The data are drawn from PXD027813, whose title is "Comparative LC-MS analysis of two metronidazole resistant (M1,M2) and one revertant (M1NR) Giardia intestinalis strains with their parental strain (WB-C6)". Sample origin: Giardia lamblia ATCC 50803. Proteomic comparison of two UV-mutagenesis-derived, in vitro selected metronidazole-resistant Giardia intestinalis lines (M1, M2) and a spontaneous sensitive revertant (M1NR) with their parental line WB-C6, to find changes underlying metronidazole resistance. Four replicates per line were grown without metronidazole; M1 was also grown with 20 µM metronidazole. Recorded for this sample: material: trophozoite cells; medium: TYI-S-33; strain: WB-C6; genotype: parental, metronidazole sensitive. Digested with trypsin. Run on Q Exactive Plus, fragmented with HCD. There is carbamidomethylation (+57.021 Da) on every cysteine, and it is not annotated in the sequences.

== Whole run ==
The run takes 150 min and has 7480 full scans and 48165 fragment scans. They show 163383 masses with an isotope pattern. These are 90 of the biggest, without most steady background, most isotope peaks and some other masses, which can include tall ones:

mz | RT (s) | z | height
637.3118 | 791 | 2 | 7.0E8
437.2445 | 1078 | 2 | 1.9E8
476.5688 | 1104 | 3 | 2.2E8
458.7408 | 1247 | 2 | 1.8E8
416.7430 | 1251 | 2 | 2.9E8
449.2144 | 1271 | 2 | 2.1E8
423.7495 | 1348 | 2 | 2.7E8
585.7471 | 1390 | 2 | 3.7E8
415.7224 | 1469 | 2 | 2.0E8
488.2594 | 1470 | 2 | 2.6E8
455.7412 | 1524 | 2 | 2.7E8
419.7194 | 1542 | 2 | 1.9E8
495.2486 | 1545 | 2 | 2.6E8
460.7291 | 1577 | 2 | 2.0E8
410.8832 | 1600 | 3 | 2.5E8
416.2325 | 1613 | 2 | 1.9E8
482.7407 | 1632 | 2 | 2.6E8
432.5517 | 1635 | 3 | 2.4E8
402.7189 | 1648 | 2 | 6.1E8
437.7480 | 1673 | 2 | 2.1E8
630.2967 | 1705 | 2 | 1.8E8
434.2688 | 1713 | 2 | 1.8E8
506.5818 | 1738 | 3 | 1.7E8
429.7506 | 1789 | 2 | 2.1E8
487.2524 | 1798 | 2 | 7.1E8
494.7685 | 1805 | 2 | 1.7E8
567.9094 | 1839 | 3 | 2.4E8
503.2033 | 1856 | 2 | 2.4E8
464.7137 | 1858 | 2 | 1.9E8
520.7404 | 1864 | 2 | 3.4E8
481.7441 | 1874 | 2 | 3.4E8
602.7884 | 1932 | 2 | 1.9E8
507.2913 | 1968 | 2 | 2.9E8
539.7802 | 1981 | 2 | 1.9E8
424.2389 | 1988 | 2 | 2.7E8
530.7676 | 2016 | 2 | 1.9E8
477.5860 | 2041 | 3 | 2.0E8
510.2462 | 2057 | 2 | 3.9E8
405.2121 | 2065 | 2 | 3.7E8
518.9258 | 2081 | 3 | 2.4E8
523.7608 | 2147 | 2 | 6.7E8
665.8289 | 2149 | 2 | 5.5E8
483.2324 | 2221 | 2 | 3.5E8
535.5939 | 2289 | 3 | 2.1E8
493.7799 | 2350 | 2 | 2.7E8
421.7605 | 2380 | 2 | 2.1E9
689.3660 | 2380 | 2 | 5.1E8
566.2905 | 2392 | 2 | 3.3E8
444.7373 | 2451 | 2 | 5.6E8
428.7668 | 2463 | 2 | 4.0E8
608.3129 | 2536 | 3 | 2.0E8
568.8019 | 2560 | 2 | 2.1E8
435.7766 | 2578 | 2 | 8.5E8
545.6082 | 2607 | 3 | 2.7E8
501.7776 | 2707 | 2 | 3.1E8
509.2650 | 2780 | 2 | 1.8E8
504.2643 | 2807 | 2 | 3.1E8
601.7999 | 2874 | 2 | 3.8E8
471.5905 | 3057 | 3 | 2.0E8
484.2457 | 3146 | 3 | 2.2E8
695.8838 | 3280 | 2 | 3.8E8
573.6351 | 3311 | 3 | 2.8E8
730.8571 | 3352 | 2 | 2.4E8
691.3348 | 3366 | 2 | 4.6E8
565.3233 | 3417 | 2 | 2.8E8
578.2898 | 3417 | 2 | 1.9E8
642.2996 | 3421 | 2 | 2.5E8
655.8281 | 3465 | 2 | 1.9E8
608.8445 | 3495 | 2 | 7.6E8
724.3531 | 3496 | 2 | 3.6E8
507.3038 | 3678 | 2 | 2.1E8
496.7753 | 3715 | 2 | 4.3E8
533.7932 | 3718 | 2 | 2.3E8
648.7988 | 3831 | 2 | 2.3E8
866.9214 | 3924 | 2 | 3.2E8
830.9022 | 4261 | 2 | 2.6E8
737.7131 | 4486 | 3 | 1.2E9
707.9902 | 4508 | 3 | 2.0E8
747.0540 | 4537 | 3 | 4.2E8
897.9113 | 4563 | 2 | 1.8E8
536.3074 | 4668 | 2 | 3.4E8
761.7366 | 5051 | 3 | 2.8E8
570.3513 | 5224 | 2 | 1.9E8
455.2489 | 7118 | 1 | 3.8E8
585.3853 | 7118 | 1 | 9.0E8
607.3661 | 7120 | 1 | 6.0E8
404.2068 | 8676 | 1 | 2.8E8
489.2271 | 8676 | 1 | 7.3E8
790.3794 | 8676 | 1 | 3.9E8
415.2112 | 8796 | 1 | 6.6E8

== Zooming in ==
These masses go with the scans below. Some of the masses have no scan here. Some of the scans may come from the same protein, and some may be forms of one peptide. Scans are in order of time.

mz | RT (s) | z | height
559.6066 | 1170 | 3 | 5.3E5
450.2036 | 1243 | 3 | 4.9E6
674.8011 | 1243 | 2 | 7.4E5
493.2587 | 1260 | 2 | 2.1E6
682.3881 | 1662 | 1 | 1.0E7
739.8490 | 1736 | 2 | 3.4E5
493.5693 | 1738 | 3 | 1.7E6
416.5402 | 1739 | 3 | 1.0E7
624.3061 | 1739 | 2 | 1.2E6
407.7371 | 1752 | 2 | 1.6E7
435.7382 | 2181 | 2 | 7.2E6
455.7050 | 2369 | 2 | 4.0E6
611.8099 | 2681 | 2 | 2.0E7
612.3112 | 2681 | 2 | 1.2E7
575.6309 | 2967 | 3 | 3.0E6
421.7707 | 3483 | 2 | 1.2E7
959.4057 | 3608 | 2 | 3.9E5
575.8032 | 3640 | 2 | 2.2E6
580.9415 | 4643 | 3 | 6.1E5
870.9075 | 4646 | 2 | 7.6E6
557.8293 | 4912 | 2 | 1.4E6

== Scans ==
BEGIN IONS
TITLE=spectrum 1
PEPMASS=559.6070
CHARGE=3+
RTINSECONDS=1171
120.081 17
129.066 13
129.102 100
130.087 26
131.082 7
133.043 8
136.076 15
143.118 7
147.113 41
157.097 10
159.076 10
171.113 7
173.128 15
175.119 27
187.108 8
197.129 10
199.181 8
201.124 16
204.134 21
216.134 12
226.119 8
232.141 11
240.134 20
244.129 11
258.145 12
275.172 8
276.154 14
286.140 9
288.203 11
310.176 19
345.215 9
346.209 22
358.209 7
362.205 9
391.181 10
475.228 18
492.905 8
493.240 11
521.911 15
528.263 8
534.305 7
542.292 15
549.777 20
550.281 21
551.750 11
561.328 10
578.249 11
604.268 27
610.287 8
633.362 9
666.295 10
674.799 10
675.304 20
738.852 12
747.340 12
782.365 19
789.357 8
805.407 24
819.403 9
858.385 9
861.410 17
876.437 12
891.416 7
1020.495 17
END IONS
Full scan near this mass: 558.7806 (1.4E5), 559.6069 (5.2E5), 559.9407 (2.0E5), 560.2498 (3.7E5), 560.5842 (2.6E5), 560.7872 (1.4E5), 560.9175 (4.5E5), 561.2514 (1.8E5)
Top candidate: ISKENNGDHCIVYK
Estimated probability: 99%
Protein: Phosphatidylinositol transfer protein alpha isoform (GL50803_004197, A8BQI1)
Peak assignments:
| m/z | ion |
|---|---|
| 147.113 | y1 +K |
| 310.176 | y2 +Y |
| 819.403 | y6 |
| 610.287 | y10²⁺ |
| 674.799 | y11²⁺ +E |
| 738.852 | y12²⁺ +K |
| 492.905 | y12³⁺ |
| 782.365 | y13²⁺ +S |
| 521.911 | y13³⁺ |
| 201.124 | b2 +IS |
| 858.385 | b8 |
| 578.249 | b10²⁺ +HC |
| 129.102 | y1-H2O |
| 130.087 | y1-NH3 |
| 666.295 | y11-NH3²⁺ |
| 675.304 | b12-H2O²⁺ |
| 173.128 | a2 |
| 133.043 | imm. C(cam) |
| 136.076 | imm. Y |
| 493.240 | y12³⁺ isotope |

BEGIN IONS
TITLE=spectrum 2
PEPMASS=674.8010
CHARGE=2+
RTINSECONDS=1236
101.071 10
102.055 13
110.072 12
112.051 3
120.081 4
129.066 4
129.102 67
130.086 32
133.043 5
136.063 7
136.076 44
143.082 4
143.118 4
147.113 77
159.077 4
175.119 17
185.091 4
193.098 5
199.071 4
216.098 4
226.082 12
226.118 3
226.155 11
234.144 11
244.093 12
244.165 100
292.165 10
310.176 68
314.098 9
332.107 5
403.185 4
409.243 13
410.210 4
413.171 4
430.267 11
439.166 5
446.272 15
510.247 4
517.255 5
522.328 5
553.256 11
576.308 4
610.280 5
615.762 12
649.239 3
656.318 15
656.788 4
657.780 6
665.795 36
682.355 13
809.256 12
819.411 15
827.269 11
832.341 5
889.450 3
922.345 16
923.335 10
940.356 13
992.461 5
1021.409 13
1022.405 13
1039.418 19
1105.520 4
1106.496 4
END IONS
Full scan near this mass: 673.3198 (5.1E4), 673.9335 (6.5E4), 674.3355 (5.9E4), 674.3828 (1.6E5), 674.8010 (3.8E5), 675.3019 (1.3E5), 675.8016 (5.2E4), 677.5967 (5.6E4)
Relative to scan 1, the neutral mass is about 328.21 Da lighter. Recurring here: that scan's y1, y2, y6 and y10²⁺.
Top candidate: ENNGDHCIVYK
Estimated probability: 99%
Protein: Phosphatidylinositol transfer protein alpha isoform (GL50803_004197, A8BQI1)
Peak assignments:
| m/z | ion |
|---|---|
| 147.113 | y1 +K |
| 310.176 | y2 +Y |
| 409.243 | y3 +V |
| 522.328 | y4 +I |
| 682.355 | y5 +C |
| 819.411 | y6 +H |
| 410.210 | y6²⁺ |
| 1105.520 | y9 +NGD |
| 553.256 | y9²⁺ |
| 610.280 | y10²⁺ +N |
| 244.093 | b2 +EN |
| 827.269 | b7 |
| 940.356 | b8 +I |
| 1039.418 | b9 +V |
| 129.102 | y1-H2O |
| 130.086 | y1-NH3 |
| 292.165 | y2-H2O |
| 226.082 | b2-H2O |
| 649.239 | b6-H2O |
| 809.256 | b7-H2O |
| 922.345 | b8-H2O |
| 923.335 | b8-NH3 |
| 1021.409 | b9-H2O |
| 1022.405 | b9-NH3 |
| 102.055 | a1 |
| 216.098 | a2 |
| 665.795 | p-H2O²⁺ |
| 510.247 | internal HCIV |
| 110.072 | imm. H |
| 133.043 | imm. C(cam) |
| 136.076 | imm. Y |

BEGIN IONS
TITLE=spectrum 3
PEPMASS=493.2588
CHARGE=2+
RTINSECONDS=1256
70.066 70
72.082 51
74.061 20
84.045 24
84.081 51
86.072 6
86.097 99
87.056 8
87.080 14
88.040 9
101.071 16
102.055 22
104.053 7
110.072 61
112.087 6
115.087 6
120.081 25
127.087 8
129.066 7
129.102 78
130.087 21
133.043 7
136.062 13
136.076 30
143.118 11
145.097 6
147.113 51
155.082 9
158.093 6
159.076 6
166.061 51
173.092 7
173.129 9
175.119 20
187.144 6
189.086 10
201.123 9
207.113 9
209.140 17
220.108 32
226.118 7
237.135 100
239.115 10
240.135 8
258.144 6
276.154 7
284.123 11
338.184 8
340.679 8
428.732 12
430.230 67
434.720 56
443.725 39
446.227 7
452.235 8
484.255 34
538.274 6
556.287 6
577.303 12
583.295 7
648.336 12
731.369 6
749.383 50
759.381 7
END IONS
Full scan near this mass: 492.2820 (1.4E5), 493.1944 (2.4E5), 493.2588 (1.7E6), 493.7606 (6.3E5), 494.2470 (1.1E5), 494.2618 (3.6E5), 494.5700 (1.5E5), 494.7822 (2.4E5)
Top candidate: VHTAFPGEK
Estimated probability: 99%
Protein: Phosphatidylinositol transfer protein alpha isoform (GL50803_004197, A8BQI1)
Peak assignments:
| m/z | ion |
|---|---|
| 147.113 | y1 +K |
| 276.154 | y2 +E |
| 430.230 | y4 +PG |
| 577.303 | y5 +F |
| 648.336 | y6 +A |
| 749.383 | y7 +T |
| 443.725 | y8²⁺ +H |
| 237.135 | b2 +VH |
| 338.184 | b3 +T |
| 556.287 | b5 +AF |
| 129.102 | y1-H2O |
| 130.087 | y1-NH3 |
| 258.144 | y2-H2O |
| 731.369 | y7-H2O |
| 434.720 | y8-H2O²⁺ |
| 538.274 | b5-H2O |
| 209.140 | a2 |
| 484.255 | p-H2O²⁺ |
| 127.087 | internal PG-CO |
| 145.097 | internal TA-CO |
| 155.082 | internal PG |
| 173.092 | internal TA |
| 239.115 | internal HT |
| 284.123 | internal PGE |
| 70.066 | imm. P |
| 72.082 | imm. V |
| 74.061 | imm. T |
| 84.045 | imm. E-H2O |
| 84.081 | imm. K-NH3 |
| 102.055 | imm. E |
| 110.072 | imm. H |
| 120.081 | imm. F |

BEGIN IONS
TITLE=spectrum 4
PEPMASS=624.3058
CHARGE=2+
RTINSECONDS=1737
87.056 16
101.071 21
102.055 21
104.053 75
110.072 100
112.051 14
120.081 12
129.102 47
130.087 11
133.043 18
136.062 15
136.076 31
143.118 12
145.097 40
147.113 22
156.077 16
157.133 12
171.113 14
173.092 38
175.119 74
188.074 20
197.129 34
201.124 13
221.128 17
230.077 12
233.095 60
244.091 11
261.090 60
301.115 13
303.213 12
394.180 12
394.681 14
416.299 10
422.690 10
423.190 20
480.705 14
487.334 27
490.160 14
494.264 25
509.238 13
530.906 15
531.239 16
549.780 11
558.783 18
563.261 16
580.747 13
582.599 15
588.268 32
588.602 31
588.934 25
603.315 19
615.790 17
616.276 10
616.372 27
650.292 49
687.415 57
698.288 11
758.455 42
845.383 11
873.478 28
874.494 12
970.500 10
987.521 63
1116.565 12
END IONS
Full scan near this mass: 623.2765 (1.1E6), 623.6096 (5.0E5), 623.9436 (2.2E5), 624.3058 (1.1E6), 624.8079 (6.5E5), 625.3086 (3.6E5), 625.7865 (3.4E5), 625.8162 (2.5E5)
Top candidate: MENDAAEALKR
Estimated probability: 99%
Protein: Phosphatidylinositol transfer protein alpha isoform (GL50803_004197, A8BQI1)
Peak assignments:
| m/z | ion |
|---|---|
| 175.119 | y1 +R |
| 303.213 | y2 +K |
| 416.299 | y3 +L |
| 487.334 | y4 +A |
| 616.372 | y5 +E |
| 687.415 | y6 +A |
| 758.455 | y7 +A |
| 873.478 | y8 +D |
| 987.521 | y9 +N |
| 494.264 | y9²⁺ |
| 1116.565 | y10 +E |
| 558.783 | y10²⁺ |
| 261.090 | b2 +ME |
| 490.160 | b4 +ND |
| 970.500 | y9-NH3 |
| 549.780 | y10-H2O²⁺ |
| 233.095 | a2 |
| 615.790 | p-NH3²⁺ |
| 230.077 | internal ND |
| 244.091 | internal EN |
| 301.115 | internal NDA |
| 87.056 | imm. N |
| 102.055 | imm. E |
| 104.053 | imm. M |

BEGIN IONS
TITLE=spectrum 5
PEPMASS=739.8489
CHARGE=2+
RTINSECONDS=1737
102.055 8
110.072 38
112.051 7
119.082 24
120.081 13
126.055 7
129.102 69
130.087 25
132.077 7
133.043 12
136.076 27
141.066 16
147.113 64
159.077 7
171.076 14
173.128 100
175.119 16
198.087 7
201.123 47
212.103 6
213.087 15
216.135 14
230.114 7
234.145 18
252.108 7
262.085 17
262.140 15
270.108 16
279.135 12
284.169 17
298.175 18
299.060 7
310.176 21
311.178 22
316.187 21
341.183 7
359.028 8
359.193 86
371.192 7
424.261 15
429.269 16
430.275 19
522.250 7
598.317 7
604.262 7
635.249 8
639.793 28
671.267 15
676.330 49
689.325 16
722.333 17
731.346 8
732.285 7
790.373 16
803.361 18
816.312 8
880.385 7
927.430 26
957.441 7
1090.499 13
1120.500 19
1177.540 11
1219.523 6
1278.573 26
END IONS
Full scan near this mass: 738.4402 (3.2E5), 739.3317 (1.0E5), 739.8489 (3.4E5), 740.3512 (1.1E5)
Top candidate: TVTSYHNPGYPDK
Estimated probability: 99%
Protein: Phosphatidylinositol transfer protein alpha isoform (GL50803_004197, A8BQI1)
Peak assignments:
| m/z | ion |
|---|---|
| 147.113 | y1 +K |
| 262.140 | y2 +D |
| 359.193 | y3 +P |
| 522.250 | y4 +Y |
| 676.330 | y6 +PG |
| 790.373 | y7 +N |
| 927.430 | y8 +H |
| 1090.499 | y9 +Y |
| 1278.573 | y11 +TS |
| 639.793 | y11²⁺ |
| 201.123 | b2 +TV |
| 689.325 | b6 |
| 803.361 | b7 +N |
| 957.441 | b9 +PG |
| 1120.500 | b10 +Y |
| 129.102 | y1-H2O |
| 130.087 | y1-NH3 |
| 341.183 | y3-H2O |
| 371.192 | b4-H2O |
| 173.128 | a2 |
| 212.103 | internal NP |
| 213.087 | internal PD |
| 252.108 | internal HN |
| 110.072 | imm. H |
| 136.076 | imm. Y |

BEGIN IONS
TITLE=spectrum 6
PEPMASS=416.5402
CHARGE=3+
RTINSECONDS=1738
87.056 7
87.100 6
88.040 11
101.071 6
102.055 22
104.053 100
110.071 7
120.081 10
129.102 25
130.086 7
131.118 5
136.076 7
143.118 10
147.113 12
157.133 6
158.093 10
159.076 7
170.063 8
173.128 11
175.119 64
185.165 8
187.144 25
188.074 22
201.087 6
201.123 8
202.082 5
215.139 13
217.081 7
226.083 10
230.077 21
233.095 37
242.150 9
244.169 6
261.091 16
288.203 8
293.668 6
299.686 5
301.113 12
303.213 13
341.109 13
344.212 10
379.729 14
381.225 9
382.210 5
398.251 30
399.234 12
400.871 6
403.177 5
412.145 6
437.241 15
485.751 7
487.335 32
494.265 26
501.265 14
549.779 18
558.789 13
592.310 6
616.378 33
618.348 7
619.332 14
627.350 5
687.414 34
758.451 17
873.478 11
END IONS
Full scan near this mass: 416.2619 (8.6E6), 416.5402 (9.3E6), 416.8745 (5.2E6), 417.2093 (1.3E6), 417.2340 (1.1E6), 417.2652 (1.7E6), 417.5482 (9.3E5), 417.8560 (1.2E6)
Same neutral mass as scan 4, at another charge and at about the same time. The peaks in common include that scan's y2, y4, y5, y6, y7, y8, y9²⁺ and y10²⁺.
Top candidate: MENDAAEALKR
Estimated probability: 99%
Protein: Phosphatidylinositol transfer protein alpha isoform (GL50803_004197, A8BQI1)
Peak assignments:
| m/z | ion |
|---|---|
| 175.119 | y1 +R |
| 303.213 | y2 +K |
| 487.335 | y4 +AL |
| 244.169 | y4²⁺ |
| 616.378 | y5 +E |
| 687.414 | y6 +A |
| 344.212 | y6²⁺ |
| 758.451 | y7 +A |
| 379.729 | y7²⁺ |
| 873.478 | y8 +D |
| 437.241 | y8²⁺ |
| 494.265 | y9²⁺ +N |
| 558.789 | y10²⁺ +E |
| 261.091 | b2 +ME |
| 158.093 | y1-NH3 |
| 299.686 | y5-H2O²⁺ |
| 485.751 | y9-NH3²⁺ |
| 549.779 | y10-H2O²⁺ |
| 233.095 | a2 |
| 201.087 | internal AE |
| 202.082 | internal ND-CO |
| 230.077 | internal ND |
| 301.113 | internal NDA |
| 87.056 | imm. N |
| 88.040 | imm. D |
| 102.055 | imm. E |
| 104.053 | imm. M |

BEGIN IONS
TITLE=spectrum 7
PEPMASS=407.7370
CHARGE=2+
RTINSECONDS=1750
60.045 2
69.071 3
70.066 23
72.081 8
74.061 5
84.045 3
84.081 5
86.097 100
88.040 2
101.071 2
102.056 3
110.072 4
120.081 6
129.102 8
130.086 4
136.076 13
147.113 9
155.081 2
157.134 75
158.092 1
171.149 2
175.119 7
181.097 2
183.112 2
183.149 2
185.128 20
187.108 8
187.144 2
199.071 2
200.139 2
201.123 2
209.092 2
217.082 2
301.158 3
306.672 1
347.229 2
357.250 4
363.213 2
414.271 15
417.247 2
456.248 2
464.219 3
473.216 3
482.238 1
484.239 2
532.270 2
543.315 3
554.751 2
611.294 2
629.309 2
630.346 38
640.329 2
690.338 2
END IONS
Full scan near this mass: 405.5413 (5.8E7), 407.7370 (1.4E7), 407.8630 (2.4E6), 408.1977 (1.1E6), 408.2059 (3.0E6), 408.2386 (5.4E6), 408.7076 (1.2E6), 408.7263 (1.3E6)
Top candidate: ALSEGPLK
Estimated probability: 99%
Protein: Phosphatidylinositol transfer protein alpha isoform (GL50803_004197, A8BQI1)
Peak assignments:
| m/z | ion |
|---|---|
| 147.113 | y1 +K |
| 357.250 | y3 +PL |
| 414.271 | y4 +G |
| 543.315 | y5 +E |
| 630.346 | y6 +S |
| 185.128 | b2 +AL |
| 129.102 | y1-H2O |
| 130.086 | y1-NH3 |
| 306.672 | y6-H2O²⁺ |
| 363.213 | y7-H2O²⁺ |
| 157.134 | a2 |
| 155.081 | internal GP |
| 183.112 | internal LS-H2O |
| 199.071 | internal SE-H2O |
| 201.123 | internal LS |
| 217.082 | internal SE |
| 60.045 | imm. S |
| 70.066 | imm. P |
| 84.045 | imm. E-H2O |
| 84.081 | imm. K-NH3 |
| 86.097 | imm. L/I |
| 102.056 | imm. E |

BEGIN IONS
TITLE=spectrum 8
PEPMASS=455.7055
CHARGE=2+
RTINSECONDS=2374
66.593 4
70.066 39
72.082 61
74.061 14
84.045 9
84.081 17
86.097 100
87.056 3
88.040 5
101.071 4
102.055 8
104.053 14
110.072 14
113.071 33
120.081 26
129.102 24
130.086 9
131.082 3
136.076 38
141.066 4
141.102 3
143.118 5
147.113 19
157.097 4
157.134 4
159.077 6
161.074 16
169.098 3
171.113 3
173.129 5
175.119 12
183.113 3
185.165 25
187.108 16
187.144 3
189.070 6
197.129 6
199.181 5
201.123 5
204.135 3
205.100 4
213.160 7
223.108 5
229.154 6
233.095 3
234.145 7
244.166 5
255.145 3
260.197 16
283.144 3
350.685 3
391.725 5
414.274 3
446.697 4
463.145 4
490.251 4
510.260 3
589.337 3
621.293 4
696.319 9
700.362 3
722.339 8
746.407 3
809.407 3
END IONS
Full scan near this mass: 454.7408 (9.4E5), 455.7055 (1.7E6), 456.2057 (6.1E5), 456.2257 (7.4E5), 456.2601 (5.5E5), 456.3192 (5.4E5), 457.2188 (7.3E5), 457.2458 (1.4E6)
Top candidate: GMTMDDIK
Estimated probability: 99%
Protein: Phosphatidylinositol transfer protein alpha isoform (GL50803_004197, A8BQI1)
Peak assignments:
| m/z | ion |
|---|---|
| 147.113 | y1 +K |
| 260.197 | y2 +I |
| 490.251 | y4 +DD |
| 621.293 | y5 +M |
| 722.339 | y6 +T |
| 189.070 | b2 +GM |
| 129.102 | y1-H2O |
| 130.086 | y1-NH3 |
| 161.074 | a2 |
| 446.697 | p-H2O²⁺ |
| 74.061 | imm. T |
| 84.081 | imm. K-NH3 |
| 86.097 | imm. L/I |
| 88.040 | imm. D |
| 104.053 | imm. M |

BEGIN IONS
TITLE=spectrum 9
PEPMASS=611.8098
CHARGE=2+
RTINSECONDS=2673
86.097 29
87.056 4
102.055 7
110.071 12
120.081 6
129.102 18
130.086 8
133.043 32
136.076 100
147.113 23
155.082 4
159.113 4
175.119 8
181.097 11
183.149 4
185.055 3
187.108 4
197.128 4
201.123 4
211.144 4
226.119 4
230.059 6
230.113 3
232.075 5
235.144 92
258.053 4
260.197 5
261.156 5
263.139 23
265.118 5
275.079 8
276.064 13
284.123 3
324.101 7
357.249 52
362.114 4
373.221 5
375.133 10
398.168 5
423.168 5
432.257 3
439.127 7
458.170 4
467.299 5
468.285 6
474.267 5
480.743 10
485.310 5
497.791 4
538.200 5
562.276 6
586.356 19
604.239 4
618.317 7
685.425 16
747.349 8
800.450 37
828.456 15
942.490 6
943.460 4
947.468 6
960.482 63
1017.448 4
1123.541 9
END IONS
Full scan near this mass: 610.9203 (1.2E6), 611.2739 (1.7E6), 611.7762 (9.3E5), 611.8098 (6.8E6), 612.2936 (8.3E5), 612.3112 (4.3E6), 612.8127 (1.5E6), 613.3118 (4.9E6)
Top candidate: VYCDVTQPLK
Estimated probability: 99%
Protein: Phosphatidylinositol transfer protein alpha isoform (GL50803_004197, A8BQI1)
Peak assignments:
| m/z | ion |
|---|---|
| 147.113 | y1 +K |
| 260.197 | y2 +L |
| 357.249 | y3 +P |
| 485.310 | y4 +Q |
| 586.356 | y5 +T |
| 685.425 | y6 +V |
| 800.450 | y7 +D |
| 960.482 | y8 +C |
| 480.743 | y8²⁺ |
| 1123.541 | y9 +Y |
| 562.276 | y9²⁺ |
| 263.139 | b2 +VY |
| 423.168 | b3 +C |
| 538.200 | b4 +D |
| 129.102 | y1-H2O |
| 130.086 | y1-NH3 |
| 467.299 | y4-H2O |
| 468.285 | y4-NH3 |
| 943.460 | y8-NH3 |
| 235.144 | a2 |
| 183.149 | internal PL-CO |
| 201.123 | internal VT |
| 211.144 | internal PL |
| 226.119 | internal QP |
| 230.113 | internal TQ |
| 276.064 | internal CD |
| 324.101 | internal YC |
| 375.133 | internal CDV |
| 439.127 | internal YCD |
| 86.097 | imm. L/I |
| 133.043 | imm. C(cam) |
| 136.076 | imm. Y |

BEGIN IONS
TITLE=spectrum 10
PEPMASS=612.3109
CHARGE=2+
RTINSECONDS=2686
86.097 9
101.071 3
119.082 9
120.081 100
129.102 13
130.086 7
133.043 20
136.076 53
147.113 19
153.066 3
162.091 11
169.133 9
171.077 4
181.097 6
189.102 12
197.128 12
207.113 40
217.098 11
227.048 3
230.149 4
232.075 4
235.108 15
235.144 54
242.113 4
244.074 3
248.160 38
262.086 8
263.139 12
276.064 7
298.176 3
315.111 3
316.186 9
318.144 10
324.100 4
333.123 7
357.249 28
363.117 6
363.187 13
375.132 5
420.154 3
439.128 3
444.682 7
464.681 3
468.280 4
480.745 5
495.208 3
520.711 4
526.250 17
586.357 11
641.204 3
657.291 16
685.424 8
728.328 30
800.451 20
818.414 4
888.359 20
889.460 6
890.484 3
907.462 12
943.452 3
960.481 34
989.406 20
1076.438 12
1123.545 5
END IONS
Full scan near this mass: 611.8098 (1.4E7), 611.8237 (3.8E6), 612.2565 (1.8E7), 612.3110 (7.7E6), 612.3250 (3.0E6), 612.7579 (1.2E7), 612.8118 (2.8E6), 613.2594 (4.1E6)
Top candidate: VYCDVTQPLK picked at isotope +1
Estimated probability: 99%
Protein: Phosphatidylinositol transfer protein alpha isoform (GL50803_004197, A8BQI1)
Peak assignments:
| m/z | ion |
|---|---|
| 147.113 | y1 +K |
| 357.249 | y3 +PL |
| 586.357 | y5 +TQ |
| 685.424 | y6 +V |
| 800.451 | y7 +D |
| 960.481 | y8 +C |
| 480.745 | y8²⁺ |
| 1123.545 | y9 +Y |
| 263.139 | b2 +VY |
| 129.102 | y1-H2O |
| 130.086 | y1-NH3 |
| 468.280 | y4-NH3 |
| 943.452 | y8-NH3 |
| 235.144 | a2 |
| 375.132 | internal CDV |
| 439.128 | internal YCD |
| 86.097 | imm. L/I |
| 101.071 | imm. Q |
| 133.043 | imm. C(cam) |
| 136.076 | imm. Y |

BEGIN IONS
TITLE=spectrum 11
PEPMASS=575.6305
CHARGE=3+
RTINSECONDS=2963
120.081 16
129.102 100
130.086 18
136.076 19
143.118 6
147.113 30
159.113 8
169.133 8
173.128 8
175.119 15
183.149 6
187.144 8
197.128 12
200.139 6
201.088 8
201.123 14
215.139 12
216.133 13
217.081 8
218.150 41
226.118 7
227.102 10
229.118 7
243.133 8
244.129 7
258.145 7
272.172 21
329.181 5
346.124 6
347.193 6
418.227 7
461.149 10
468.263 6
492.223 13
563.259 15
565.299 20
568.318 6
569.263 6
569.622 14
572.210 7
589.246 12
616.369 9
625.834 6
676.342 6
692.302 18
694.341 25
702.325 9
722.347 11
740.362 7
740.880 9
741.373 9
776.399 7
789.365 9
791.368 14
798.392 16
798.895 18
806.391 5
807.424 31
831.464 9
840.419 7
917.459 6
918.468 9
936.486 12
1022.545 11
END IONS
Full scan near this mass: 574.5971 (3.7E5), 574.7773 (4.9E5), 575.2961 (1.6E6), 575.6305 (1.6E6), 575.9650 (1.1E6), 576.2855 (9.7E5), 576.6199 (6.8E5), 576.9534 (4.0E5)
Top candidate: KDTEDISKLEFAEAK picked at isotope +1
Estimated probability: 99%
Protein: Phosphatidylinositol transfer protein alpha isoform (GL50803_004197, A8BQI1)
Peak assignments:
| m/z | ion |
|---|---|
| 147.113 | y1 +K |
| 218.150 | y2 +A |
| 347.193 | y3 +E |
| 418.227 | y4 +A |
| 565.299 | y5 +F |
| 694.341 | y6 +E |
| 807.424 | y7 +L |
| 468.263 | y8²⁺ +K |
| 1022.545 | y9 +S |
| 568.318 | y10²⁺ +I |
| 625.834 | y11²⁺ +D |
| 740.880 | y13²⁺ +TE |
| 798.392 | y14²⁺ +D |
| 244.129 | b2 +KD |
| 589.246 | b5 +TED |
| 702.325 | b6 +I |
| 789.365 | b7 +S |
| 917.459 | b8 +K |
| 129.102 | y1-H2O |
| 130.086 | y1-NH3 |
| 200.139 | y2-H2O |
| 201.123 | y2-NH3 |
| 329.181 | y3-H2O |
| 226.118 | b2-H2O |
| 227.102 | b2-NH3 |
| 216.133 | a2 |
| 569.622 | p-NH3³⁺ |
| 201.088 | internal AE |
| 215.139 | internal LE-CO |
| 217.081 | internal DT |
| 229.118 | internal DI |
| 243.133 | internal LE |
| 346.124 | internal DTE |
| 461.149 | internal DTED |
| 120.081 | imm. F |
| 798.895 | y14²⁺ isotope |
| 918.468 | b8 isotope |

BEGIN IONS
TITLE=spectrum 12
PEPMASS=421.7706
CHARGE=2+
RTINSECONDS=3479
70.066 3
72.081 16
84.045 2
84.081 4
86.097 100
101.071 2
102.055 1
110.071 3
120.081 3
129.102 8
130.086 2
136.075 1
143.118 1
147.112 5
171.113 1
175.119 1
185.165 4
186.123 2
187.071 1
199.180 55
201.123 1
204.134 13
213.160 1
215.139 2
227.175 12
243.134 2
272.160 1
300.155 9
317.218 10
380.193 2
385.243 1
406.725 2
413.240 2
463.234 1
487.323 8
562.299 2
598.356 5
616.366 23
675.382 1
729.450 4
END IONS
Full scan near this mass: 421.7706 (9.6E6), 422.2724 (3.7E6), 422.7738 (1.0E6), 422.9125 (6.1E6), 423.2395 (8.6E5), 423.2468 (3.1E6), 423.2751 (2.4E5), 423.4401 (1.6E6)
Top candidate: LIEGILGK
Estimated probability: 99%
Protein: Phosphatidylinositol transfer protein alpha isoform (GL50803_004197, A8BQI1)
Peak assignments:
| m/z | ion |
|---|---|
| 147.112 | y1 +K |
| 204.134 | y2 +G |
| 317.218 | y3 +L |
| 487.323 | y5 +GI |
| 616.366 | y6 +E |
| 729.450 | y7 +I |
| 227.175 | b2 +LI |
| 413.240 | b4 +EG |
| 129.102 | y1-H2O |
| 130.086 | y1-NH3 |
| 186.123 | y2-H2O |
| 598.356 | y6-H2O |
| 199.180 | a2 |
| 385.243 | a4 |
| 143.118 | internal GI-CO |
| 171.113 | internal GI |
| 187.071 | internal EG |
| 215.139 | internal IE-CO |
| 243.134 | internal IE |
| 300.155 | internal IEG |
| 84.045 | imm. E-H2O |
| 84.081 | imm. K-NH3 |
| 86.097 | imm. L/I |
| 102.055 | imm. E |

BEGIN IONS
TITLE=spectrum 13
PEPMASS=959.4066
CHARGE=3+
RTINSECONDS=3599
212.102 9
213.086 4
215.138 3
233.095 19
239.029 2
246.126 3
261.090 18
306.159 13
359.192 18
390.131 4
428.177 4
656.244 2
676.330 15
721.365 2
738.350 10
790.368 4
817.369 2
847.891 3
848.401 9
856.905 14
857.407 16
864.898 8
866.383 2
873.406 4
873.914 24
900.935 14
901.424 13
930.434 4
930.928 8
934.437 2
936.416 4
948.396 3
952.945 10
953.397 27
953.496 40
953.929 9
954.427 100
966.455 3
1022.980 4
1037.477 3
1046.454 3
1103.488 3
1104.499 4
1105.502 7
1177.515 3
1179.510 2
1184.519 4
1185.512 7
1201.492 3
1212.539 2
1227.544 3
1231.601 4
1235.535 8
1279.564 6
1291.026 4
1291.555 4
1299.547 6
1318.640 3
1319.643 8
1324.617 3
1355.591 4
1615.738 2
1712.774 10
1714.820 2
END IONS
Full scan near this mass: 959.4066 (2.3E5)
Top candidate: M[Oxidation]EETCYNAFPHTVTSYHNPGYPDK picked at isotope +2
Estimated probability: 75%
Not ruled out: M[Oxidation]EETCYN[Deamidated]AFPHTVTSYHNPGYPDK picked at isotope +1 15%
Protein: Phosphatidylinositol transfer protein alpha isoform (GL50803_004197, A8BQI1)
Peak assignments for the leading candidate:
| m/z | ion |
|---|---|
| 359.192 | y3 +PDK |
| 676.330 | y6 +PGY |
| 790.368 | y7 +N |
| 1177.515 | y10 +SYH |
| 1615.738 | y14 |
| 1712.774 | y15 +P |
| 856.905 | y15²⁺ |
| 930.434 | y16²⁺ +F |
| 1022.980 | y18²⁺ +NA |
| 1104.499 | y19²⁺ +Y |
| 1184.519 | y20²⁺ +C |
| 1299.547 | y22²⁺ +ET |
| 847.891 | y15-H2O²⁺ |
| 848.401 | y15-NH3²⁺ |
| 1291.026 | y22-NH3²⁺ |
| 1355.591 | y23-NH3²⁺ |
| 213.086 | b2-CH4SO |
| 857.407 | y15²⁺ isotope |
| 930.928 | y16²⁺ isotope |

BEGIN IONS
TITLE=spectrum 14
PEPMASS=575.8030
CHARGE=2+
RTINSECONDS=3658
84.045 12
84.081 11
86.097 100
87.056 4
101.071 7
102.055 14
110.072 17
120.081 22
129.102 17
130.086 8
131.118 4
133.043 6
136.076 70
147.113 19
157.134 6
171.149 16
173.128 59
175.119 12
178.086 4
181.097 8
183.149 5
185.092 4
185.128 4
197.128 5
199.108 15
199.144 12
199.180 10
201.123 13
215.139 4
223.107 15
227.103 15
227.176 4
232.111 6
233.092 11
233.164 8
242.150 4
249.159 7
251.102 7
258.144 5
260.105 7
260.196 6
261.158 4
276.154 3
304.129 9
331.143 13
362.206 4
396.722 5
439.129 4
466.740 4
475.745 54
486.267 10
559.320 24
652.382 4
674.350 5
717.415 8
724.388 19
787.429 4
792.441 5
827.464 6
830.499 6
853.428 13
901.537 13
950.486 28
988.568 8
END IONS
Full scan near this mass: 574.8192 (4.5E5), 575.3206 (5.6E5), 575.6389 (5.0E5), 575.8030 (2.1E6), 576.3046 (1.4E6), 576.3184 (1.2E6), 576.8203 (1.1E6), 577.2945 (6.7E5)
Top candidate: SIPESFTLEK
Estimated probability: 99%
Protein: Phosphatidylinositol transfer protein alpha isoform (GL50803_004197, A8BQI1)
Peak assignments:
| m/z | ion |
|---|---|
| 147.113 | y1 +K |
| 276.154 | y2 +E |
| 724.388 | y6 |
| 853.428 | y7 +E |
| 950.486 | y8 +P |
| 475.745 | y8²⁺ |
| 201.123 | b2 +SI |
| 129.102 | y1-H2O |
| 130.086 | y1-NH3 |
| 258.144 | y2-H2O |
| 466.740 | y8-H2O²⁺ |
| 173.128 | a2 |
| 197.128 | internal TL-H2O |
| 199.108 | internal PE-CO |
| 215.139 | internal TL |
| 227.103 | internal PE |
| 362.206 | internal FTL |
| 84.045 | imm. E-H2O |
| 84.081 | imm. K-NH3 |
| 86.097 | imm. L/I |
| 102.055 | imm. E |
| 120.081 | imm. F |

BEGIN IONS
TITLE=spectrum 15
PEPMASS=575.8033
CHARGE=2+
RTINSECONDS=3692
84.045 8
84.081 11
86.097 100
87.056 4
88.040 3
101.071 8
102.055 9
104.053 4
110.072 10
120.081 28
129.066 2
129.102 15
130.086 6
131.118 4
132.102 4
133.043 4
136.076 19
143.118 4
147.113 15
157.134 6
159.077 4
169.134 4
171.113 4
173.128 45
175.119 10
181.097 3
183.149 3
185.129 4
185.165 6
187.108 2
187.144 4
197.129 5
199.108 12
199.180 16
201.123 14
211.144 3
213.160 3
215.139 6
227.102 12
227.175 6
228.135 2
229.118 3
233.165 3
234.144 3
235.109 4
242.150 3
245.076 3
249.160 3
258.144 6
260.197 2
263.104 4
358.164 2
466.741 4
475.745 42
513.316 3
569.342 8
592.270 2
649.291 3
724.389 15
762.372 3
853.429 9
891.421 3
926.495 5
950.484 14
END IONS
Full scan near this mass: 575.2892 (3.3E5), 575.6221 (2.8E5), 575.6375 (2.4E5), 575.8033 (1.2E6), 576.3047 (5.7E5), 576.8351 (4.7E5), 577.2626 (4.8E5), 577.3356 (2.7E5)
The same precursor as scan 14. Recurring here: that scan's b2, y1, y6, y7, y8 and y8²⁺.
Top candidate: SIPESFTLEK
Estimated probability: 99%
Protein: Phosphatidylinositol transfer protein alpha isoform (GL50803_004197, A8BQI1)
Peak assignments:
| m/z | ion |
|---|---|
| 147.113 | y1 +K |
| 724.389 | y6 |
| 853.429 | y7 +E |
| 950.484 | y8 +P |
| 475.745 | y8²⁺ |
| 201.123 | b2 +SI |
| 762.372 | b7 |
| 129.102 | y1-H2O |
| 130.086 | y1-NH3 |
| 258.144 | y2-H2O |
| 466.741 | y8-H2O²⁺ |
| 173.128 | a2 |
| 183.149 | internal IP-CO |
| 187.144 | internal TL-CO |
| 197.129 | internal TL-H2O |
| 199.108 | internal PE-CO |
| 211.144 | internal IP |
| 215.139 | internal TL |
| 227.102 | internal PE |
| 235.109 | internal SF |
| 84.045 | imm. E-H2O |
| 84.081 | imm. K-NH3 |
| 86.097 | imm. L/I |
| 102.055 | imm. E |
| 120.081 | imm. F |

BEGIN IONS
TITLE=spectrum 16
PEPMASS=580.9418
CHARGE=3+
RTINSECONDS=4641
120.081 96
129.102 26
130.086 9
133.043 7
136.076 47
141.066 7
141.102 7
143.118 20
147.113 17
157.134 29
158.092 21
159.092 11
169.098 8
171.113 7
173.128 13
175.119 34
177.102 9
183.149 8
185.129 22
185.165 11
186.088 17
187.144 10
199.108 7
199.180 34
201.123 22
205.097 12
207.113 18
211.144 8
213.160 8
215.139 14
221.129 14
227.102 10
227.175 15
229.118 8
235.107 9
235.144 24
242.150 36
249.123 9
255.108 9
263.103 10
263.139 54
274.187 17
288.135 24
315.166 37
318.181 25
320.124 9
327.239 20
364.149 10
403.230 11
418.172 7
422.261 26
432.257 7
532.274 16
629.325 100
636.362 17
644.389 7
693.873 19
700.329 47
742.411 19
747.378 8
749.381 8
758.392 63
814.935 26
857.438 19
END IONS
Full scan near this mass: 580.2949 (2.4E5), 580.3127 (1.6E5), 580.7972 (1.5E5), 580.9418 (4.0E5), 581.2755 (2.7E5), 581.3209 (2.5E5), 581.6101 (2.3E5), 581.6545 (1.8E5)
Top candidate: NASYAETFDLPEEVR
Estimated probability: 99%
Protein: Phosphatidylinositol transfer protein alpha isoform (GL50803_004197, A8BQI1)
Peak assignments:
| m/z | ion |
|---|---|
| 175.119 | y1 +R |
| 274.187 | y2 +V |
| 403.230 | y3 +E |
| 532.274 | y4 +E |
| 629.325 | y5 +P |
| 315.166 | y5²⁺ |
| 742.411 | y6 +L |
| 857.438 | y7 +D |
| 186.088 | b2 +NA |
| 255.108 | b3-H2O |
| 418.172 | b4-H2O |
| 158.092 | a2 |
| 364.149 | internal YAE |
| 120.081 | imm. F |
| 136.076 | imm. Y |

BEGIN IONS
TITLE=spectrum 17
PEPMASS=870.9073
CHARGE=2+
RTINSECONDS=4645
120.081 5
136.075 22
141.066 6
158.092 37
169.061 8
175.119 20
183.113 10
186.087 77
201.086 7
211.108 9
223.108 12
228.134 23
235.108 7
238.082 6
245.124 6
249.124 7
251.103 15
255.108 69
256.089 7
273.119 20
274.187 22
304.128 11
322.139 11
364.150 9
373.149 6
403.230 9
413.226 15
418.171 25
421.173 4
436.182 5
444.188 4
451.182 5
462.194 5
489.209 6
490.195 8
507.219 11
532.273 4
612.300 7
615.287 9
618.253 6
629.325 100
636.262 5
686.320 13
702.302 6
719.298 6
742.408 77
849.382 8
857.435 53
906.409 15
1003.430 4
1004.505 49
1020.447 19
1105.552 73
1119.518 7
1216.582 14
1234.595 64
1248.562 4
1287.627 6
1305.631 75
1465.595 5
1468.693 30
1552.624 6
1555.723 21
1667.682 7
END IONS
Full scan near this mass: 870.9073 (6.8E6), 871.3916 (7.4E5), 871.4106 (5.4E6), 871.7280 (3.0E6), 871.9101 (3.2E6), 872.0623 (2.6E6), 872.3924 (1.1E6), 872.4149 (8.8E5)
Same neutral mass as scan 16, at another charge and at about the same time. The peaks in common include scan 16's b2, y1, y2, y3, y4, y5, y6 and y7.
Top candidate: NASYAETFDLPEEVR
Estimated probability: 99%
Protein: Phosphatidylinositol transfer protein alpha isoform (GL50803_004197, A8BQI1)
Peak assignments:
| m/z | ion |
|---|---|
| 175.119 | y1 +R |
| 274.187 | y2 +V |
| 403.230 | y3 +E |
| 532.273 | y4 +E |
| 629.325 | y5 +P |
| 742.408 | y6 +L |
| 857.435 | y7 +D |
| 1004.505 | y8 +F |
| 1105.552 | y9 +T |
| 1234.595 | y10 +E |
| 1305.631 | y11 +A |
| 1468.693 | y12 +Y |
| 1555.723 | y13 +S |
| 186.087 | b2 +NA |
| 273.119 | b3 +S |
| 436.182 | b4 +Y |
| 507.219 | b5 +A |
| 636.262 | b6 +E |
| 612.300 | y5-NH3 |
| 1216.582 | y10-H2O |
| 1287.627 | y11-H2O |
| 169.061 | b2-NH3 |
| 255.108 | b3-H2O |
| 418.171 | b4-H2O |
| 489.209 | b5-H2O |
| 490.195 | b5-NH3 |
| 618.253 | b6-H2O |
| 719.298 | b7-H2O |
| 158.092 | a2 |
| 245.124 | a3 |
| 201.086 | internal AE |
| 223.108 | internal SY-CO |
| 235.108 | internal YA |
| 249.124 | internal TF |
| 251.103 | internal SY |
| 304.128 | internal ASY-H2O |
| 322.139 | internal ASY |
| 364.150 | internal YAE |
| 451.182 | internal SYAE |
| 120.081 | imm. F |
| 136.075 | imm. Y |

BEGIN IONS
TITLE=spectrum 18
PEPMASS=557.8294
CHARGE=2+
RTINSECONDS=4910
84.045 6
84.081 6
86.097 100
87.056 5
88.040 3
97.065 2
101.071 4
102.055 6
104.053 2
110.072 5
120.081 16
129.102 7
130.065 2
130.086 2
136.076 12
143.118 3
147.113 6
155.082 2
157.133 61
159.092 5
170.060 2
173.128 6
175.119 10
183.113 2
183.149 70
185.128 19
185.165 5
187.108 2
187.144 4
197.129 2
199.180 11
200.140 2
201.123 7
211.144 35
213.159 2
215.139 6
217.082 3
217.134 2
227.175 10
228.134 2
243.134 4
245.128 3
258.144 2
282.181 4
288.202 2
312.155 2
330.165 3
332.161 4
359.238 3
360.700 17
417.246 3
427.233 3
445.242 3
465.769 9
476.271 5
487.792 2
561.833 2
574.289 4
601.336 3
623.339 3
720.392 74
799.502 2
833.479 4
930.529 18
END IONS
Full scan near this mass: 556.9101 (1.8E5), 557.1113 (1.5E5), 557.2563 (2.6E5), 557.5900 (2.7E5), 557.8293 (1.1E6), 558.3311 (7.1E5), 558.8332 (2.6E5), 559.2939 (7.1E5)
Top candidate: AIPLPFSIEK
Estimated probability: 99%
Protein: Phosphatidylinositol transfer protein alpha isoform (GL50803_004197, A8BQI1)
Peak assignments:
| m/z | ion |
|---|---|
| 147.113 | y1 +K |
| 476.271 | y4 +SIE |
| 623.339 | y5 +F |
| 720.392 | y6 +P |
| 360.700 | y6²⁺ |
| 833.479 | y7 +L |
| 417.246 | y7²⁺ |
| 930.529 | y8 +P |
| 465.769 | y8²⁺ |
| 185.128 | b2 +AI |
| 282.181 | b3 +P |
| 129.102 | y1-H2O |
| 130.086 | y1-NH3 |
| 258.144 | y2-H2O |
| 157.133 | a2 |
| 173.128 | internal SI-CO |
| 183.113 | internal SI-H2O |
| 183.149 | internal IP-CO |
| 201.123 | internal SI |
| 211.144 | internal IP |
| 215.139 | internal IE-CO |
| 217.134 | internal PF-CO |
| 243.134 | internal IE |
| 245.128 | internal PF |
| 312.155 | internal SIE-H2O |
| 330.165 | internal SIE |
| 332.161 | internal PFS |
| 445.242 | internal LPFS |
| 574.289 | internal PFSIE |
| 84.045 | imm. E-H2O |
| 84.081 | imm. K-NH3 |
| 86.097 | imm. L/I |
| 102.055 | imm. E |
| 120.081 | imm. F |

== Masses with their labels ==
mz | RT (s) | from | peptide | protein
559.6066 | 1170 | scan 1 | ISKENNGDHCIVYK | Phosphatidylinositol transfer protein alpha isoform (A8BQI1)
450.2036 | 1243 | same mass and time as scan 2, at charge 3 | ENNGDHCIVYK | Phosphatidylinositol transfer protein alpha isoform (A8BQI1)
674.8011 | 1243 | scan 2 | ENNGDHCIVYK | Phosphatidylinositol transfer protein alpha isoform (A8BQI1)
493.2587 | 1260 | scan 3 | VHTAFPGEK | Phosphatidylinositol transfer protein alpha isoform (A8BQI1)
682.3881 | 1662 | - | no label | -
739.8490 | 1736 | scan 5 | TVTSYHNPGYPDK | Phosphatidylinositol transfer protein alpha isoform (A8BQI1)
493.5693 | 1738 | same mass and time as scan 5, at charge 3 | TVTSYHNPGYPDK | Phosphatidylinositol transfer protein alpha isoform (A8BQI1)
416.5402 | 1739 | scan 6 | MENDAAEALKR | Phosphatidylinositol transfer protein alpha isoform (A8BQI1)
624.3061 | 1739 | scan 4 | MENDAAEALKR | Phosphatidylinositol transfer protein alpha isoform (A8BQI1)
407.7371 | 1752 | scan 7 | ALSEGPLK | Phosphatidylinositol transfer protein alpha isoform (A8BQI1)
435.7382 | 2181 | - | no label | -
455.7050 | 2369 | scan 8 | GMTMDDIK | Phosphatidylinositol transfer protein alpha isoform (A8BQI1)
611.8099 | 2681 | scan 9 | VYCDVTQPLK | Phosphatidylinositol transfer protein alpha isoform (A8BQI1)
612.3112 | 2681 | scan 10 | VYCDVTQPLK picked at isotope +1 | Phosphatidylinositol transfer protein alpha isoform (A8BQI1)
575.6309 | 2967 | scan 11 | KDTEDISKLEFAEAK picked at isotope +1 | Phosphatidylinositol transfer protein alpha isoform (A8BQI1)
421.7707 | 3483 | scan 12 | LIEGILGK | Phosphatidylinositol transfer protein alpha isoform (A8BQI1)
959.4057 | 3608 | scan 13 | M[Oxidation]EETCYNAFPHTVTSYHNPGYPDK picked at isotope +2 (uncertain) | Phosphatidylinositol transfer protein alpha isoform (A8BQI1)
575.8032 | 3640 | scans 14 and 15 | SIPESFTLEK | Phosphatidylinositol transfer protein alpha isoform (A8BQI1)
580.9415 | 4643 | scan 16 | NASYAETFDLPEEVR | Phosphatidylinositol transfer protein alpha isoform (A8BQI1)
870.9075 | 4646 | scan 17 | NASYAETFDLPEEVR | Phosphatidylinositol transfer protein alpha isoform (A8BQI1)
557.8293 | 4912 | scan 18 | AIPLPFSIEK | Phosphatidylinositol transfer protein alpha isoform (A8BQI1)

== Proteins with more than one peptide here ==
- Scans 1, 2, 3, 4, 5, 6, 7, 8, 9, 10, 11, 12, 13, 14, 15, 16, 17 and 18: 14 peptides of Phosphatidylinositol transfer protein alpha isoform (GL50803_004197, A8BQI1). These scans cover residues 7-16, 89-112, 127-141, 143-152, 169-183, 190-199, 222-229, 235-248, 252-268, 290-297 and 299-309 of its 345 residues.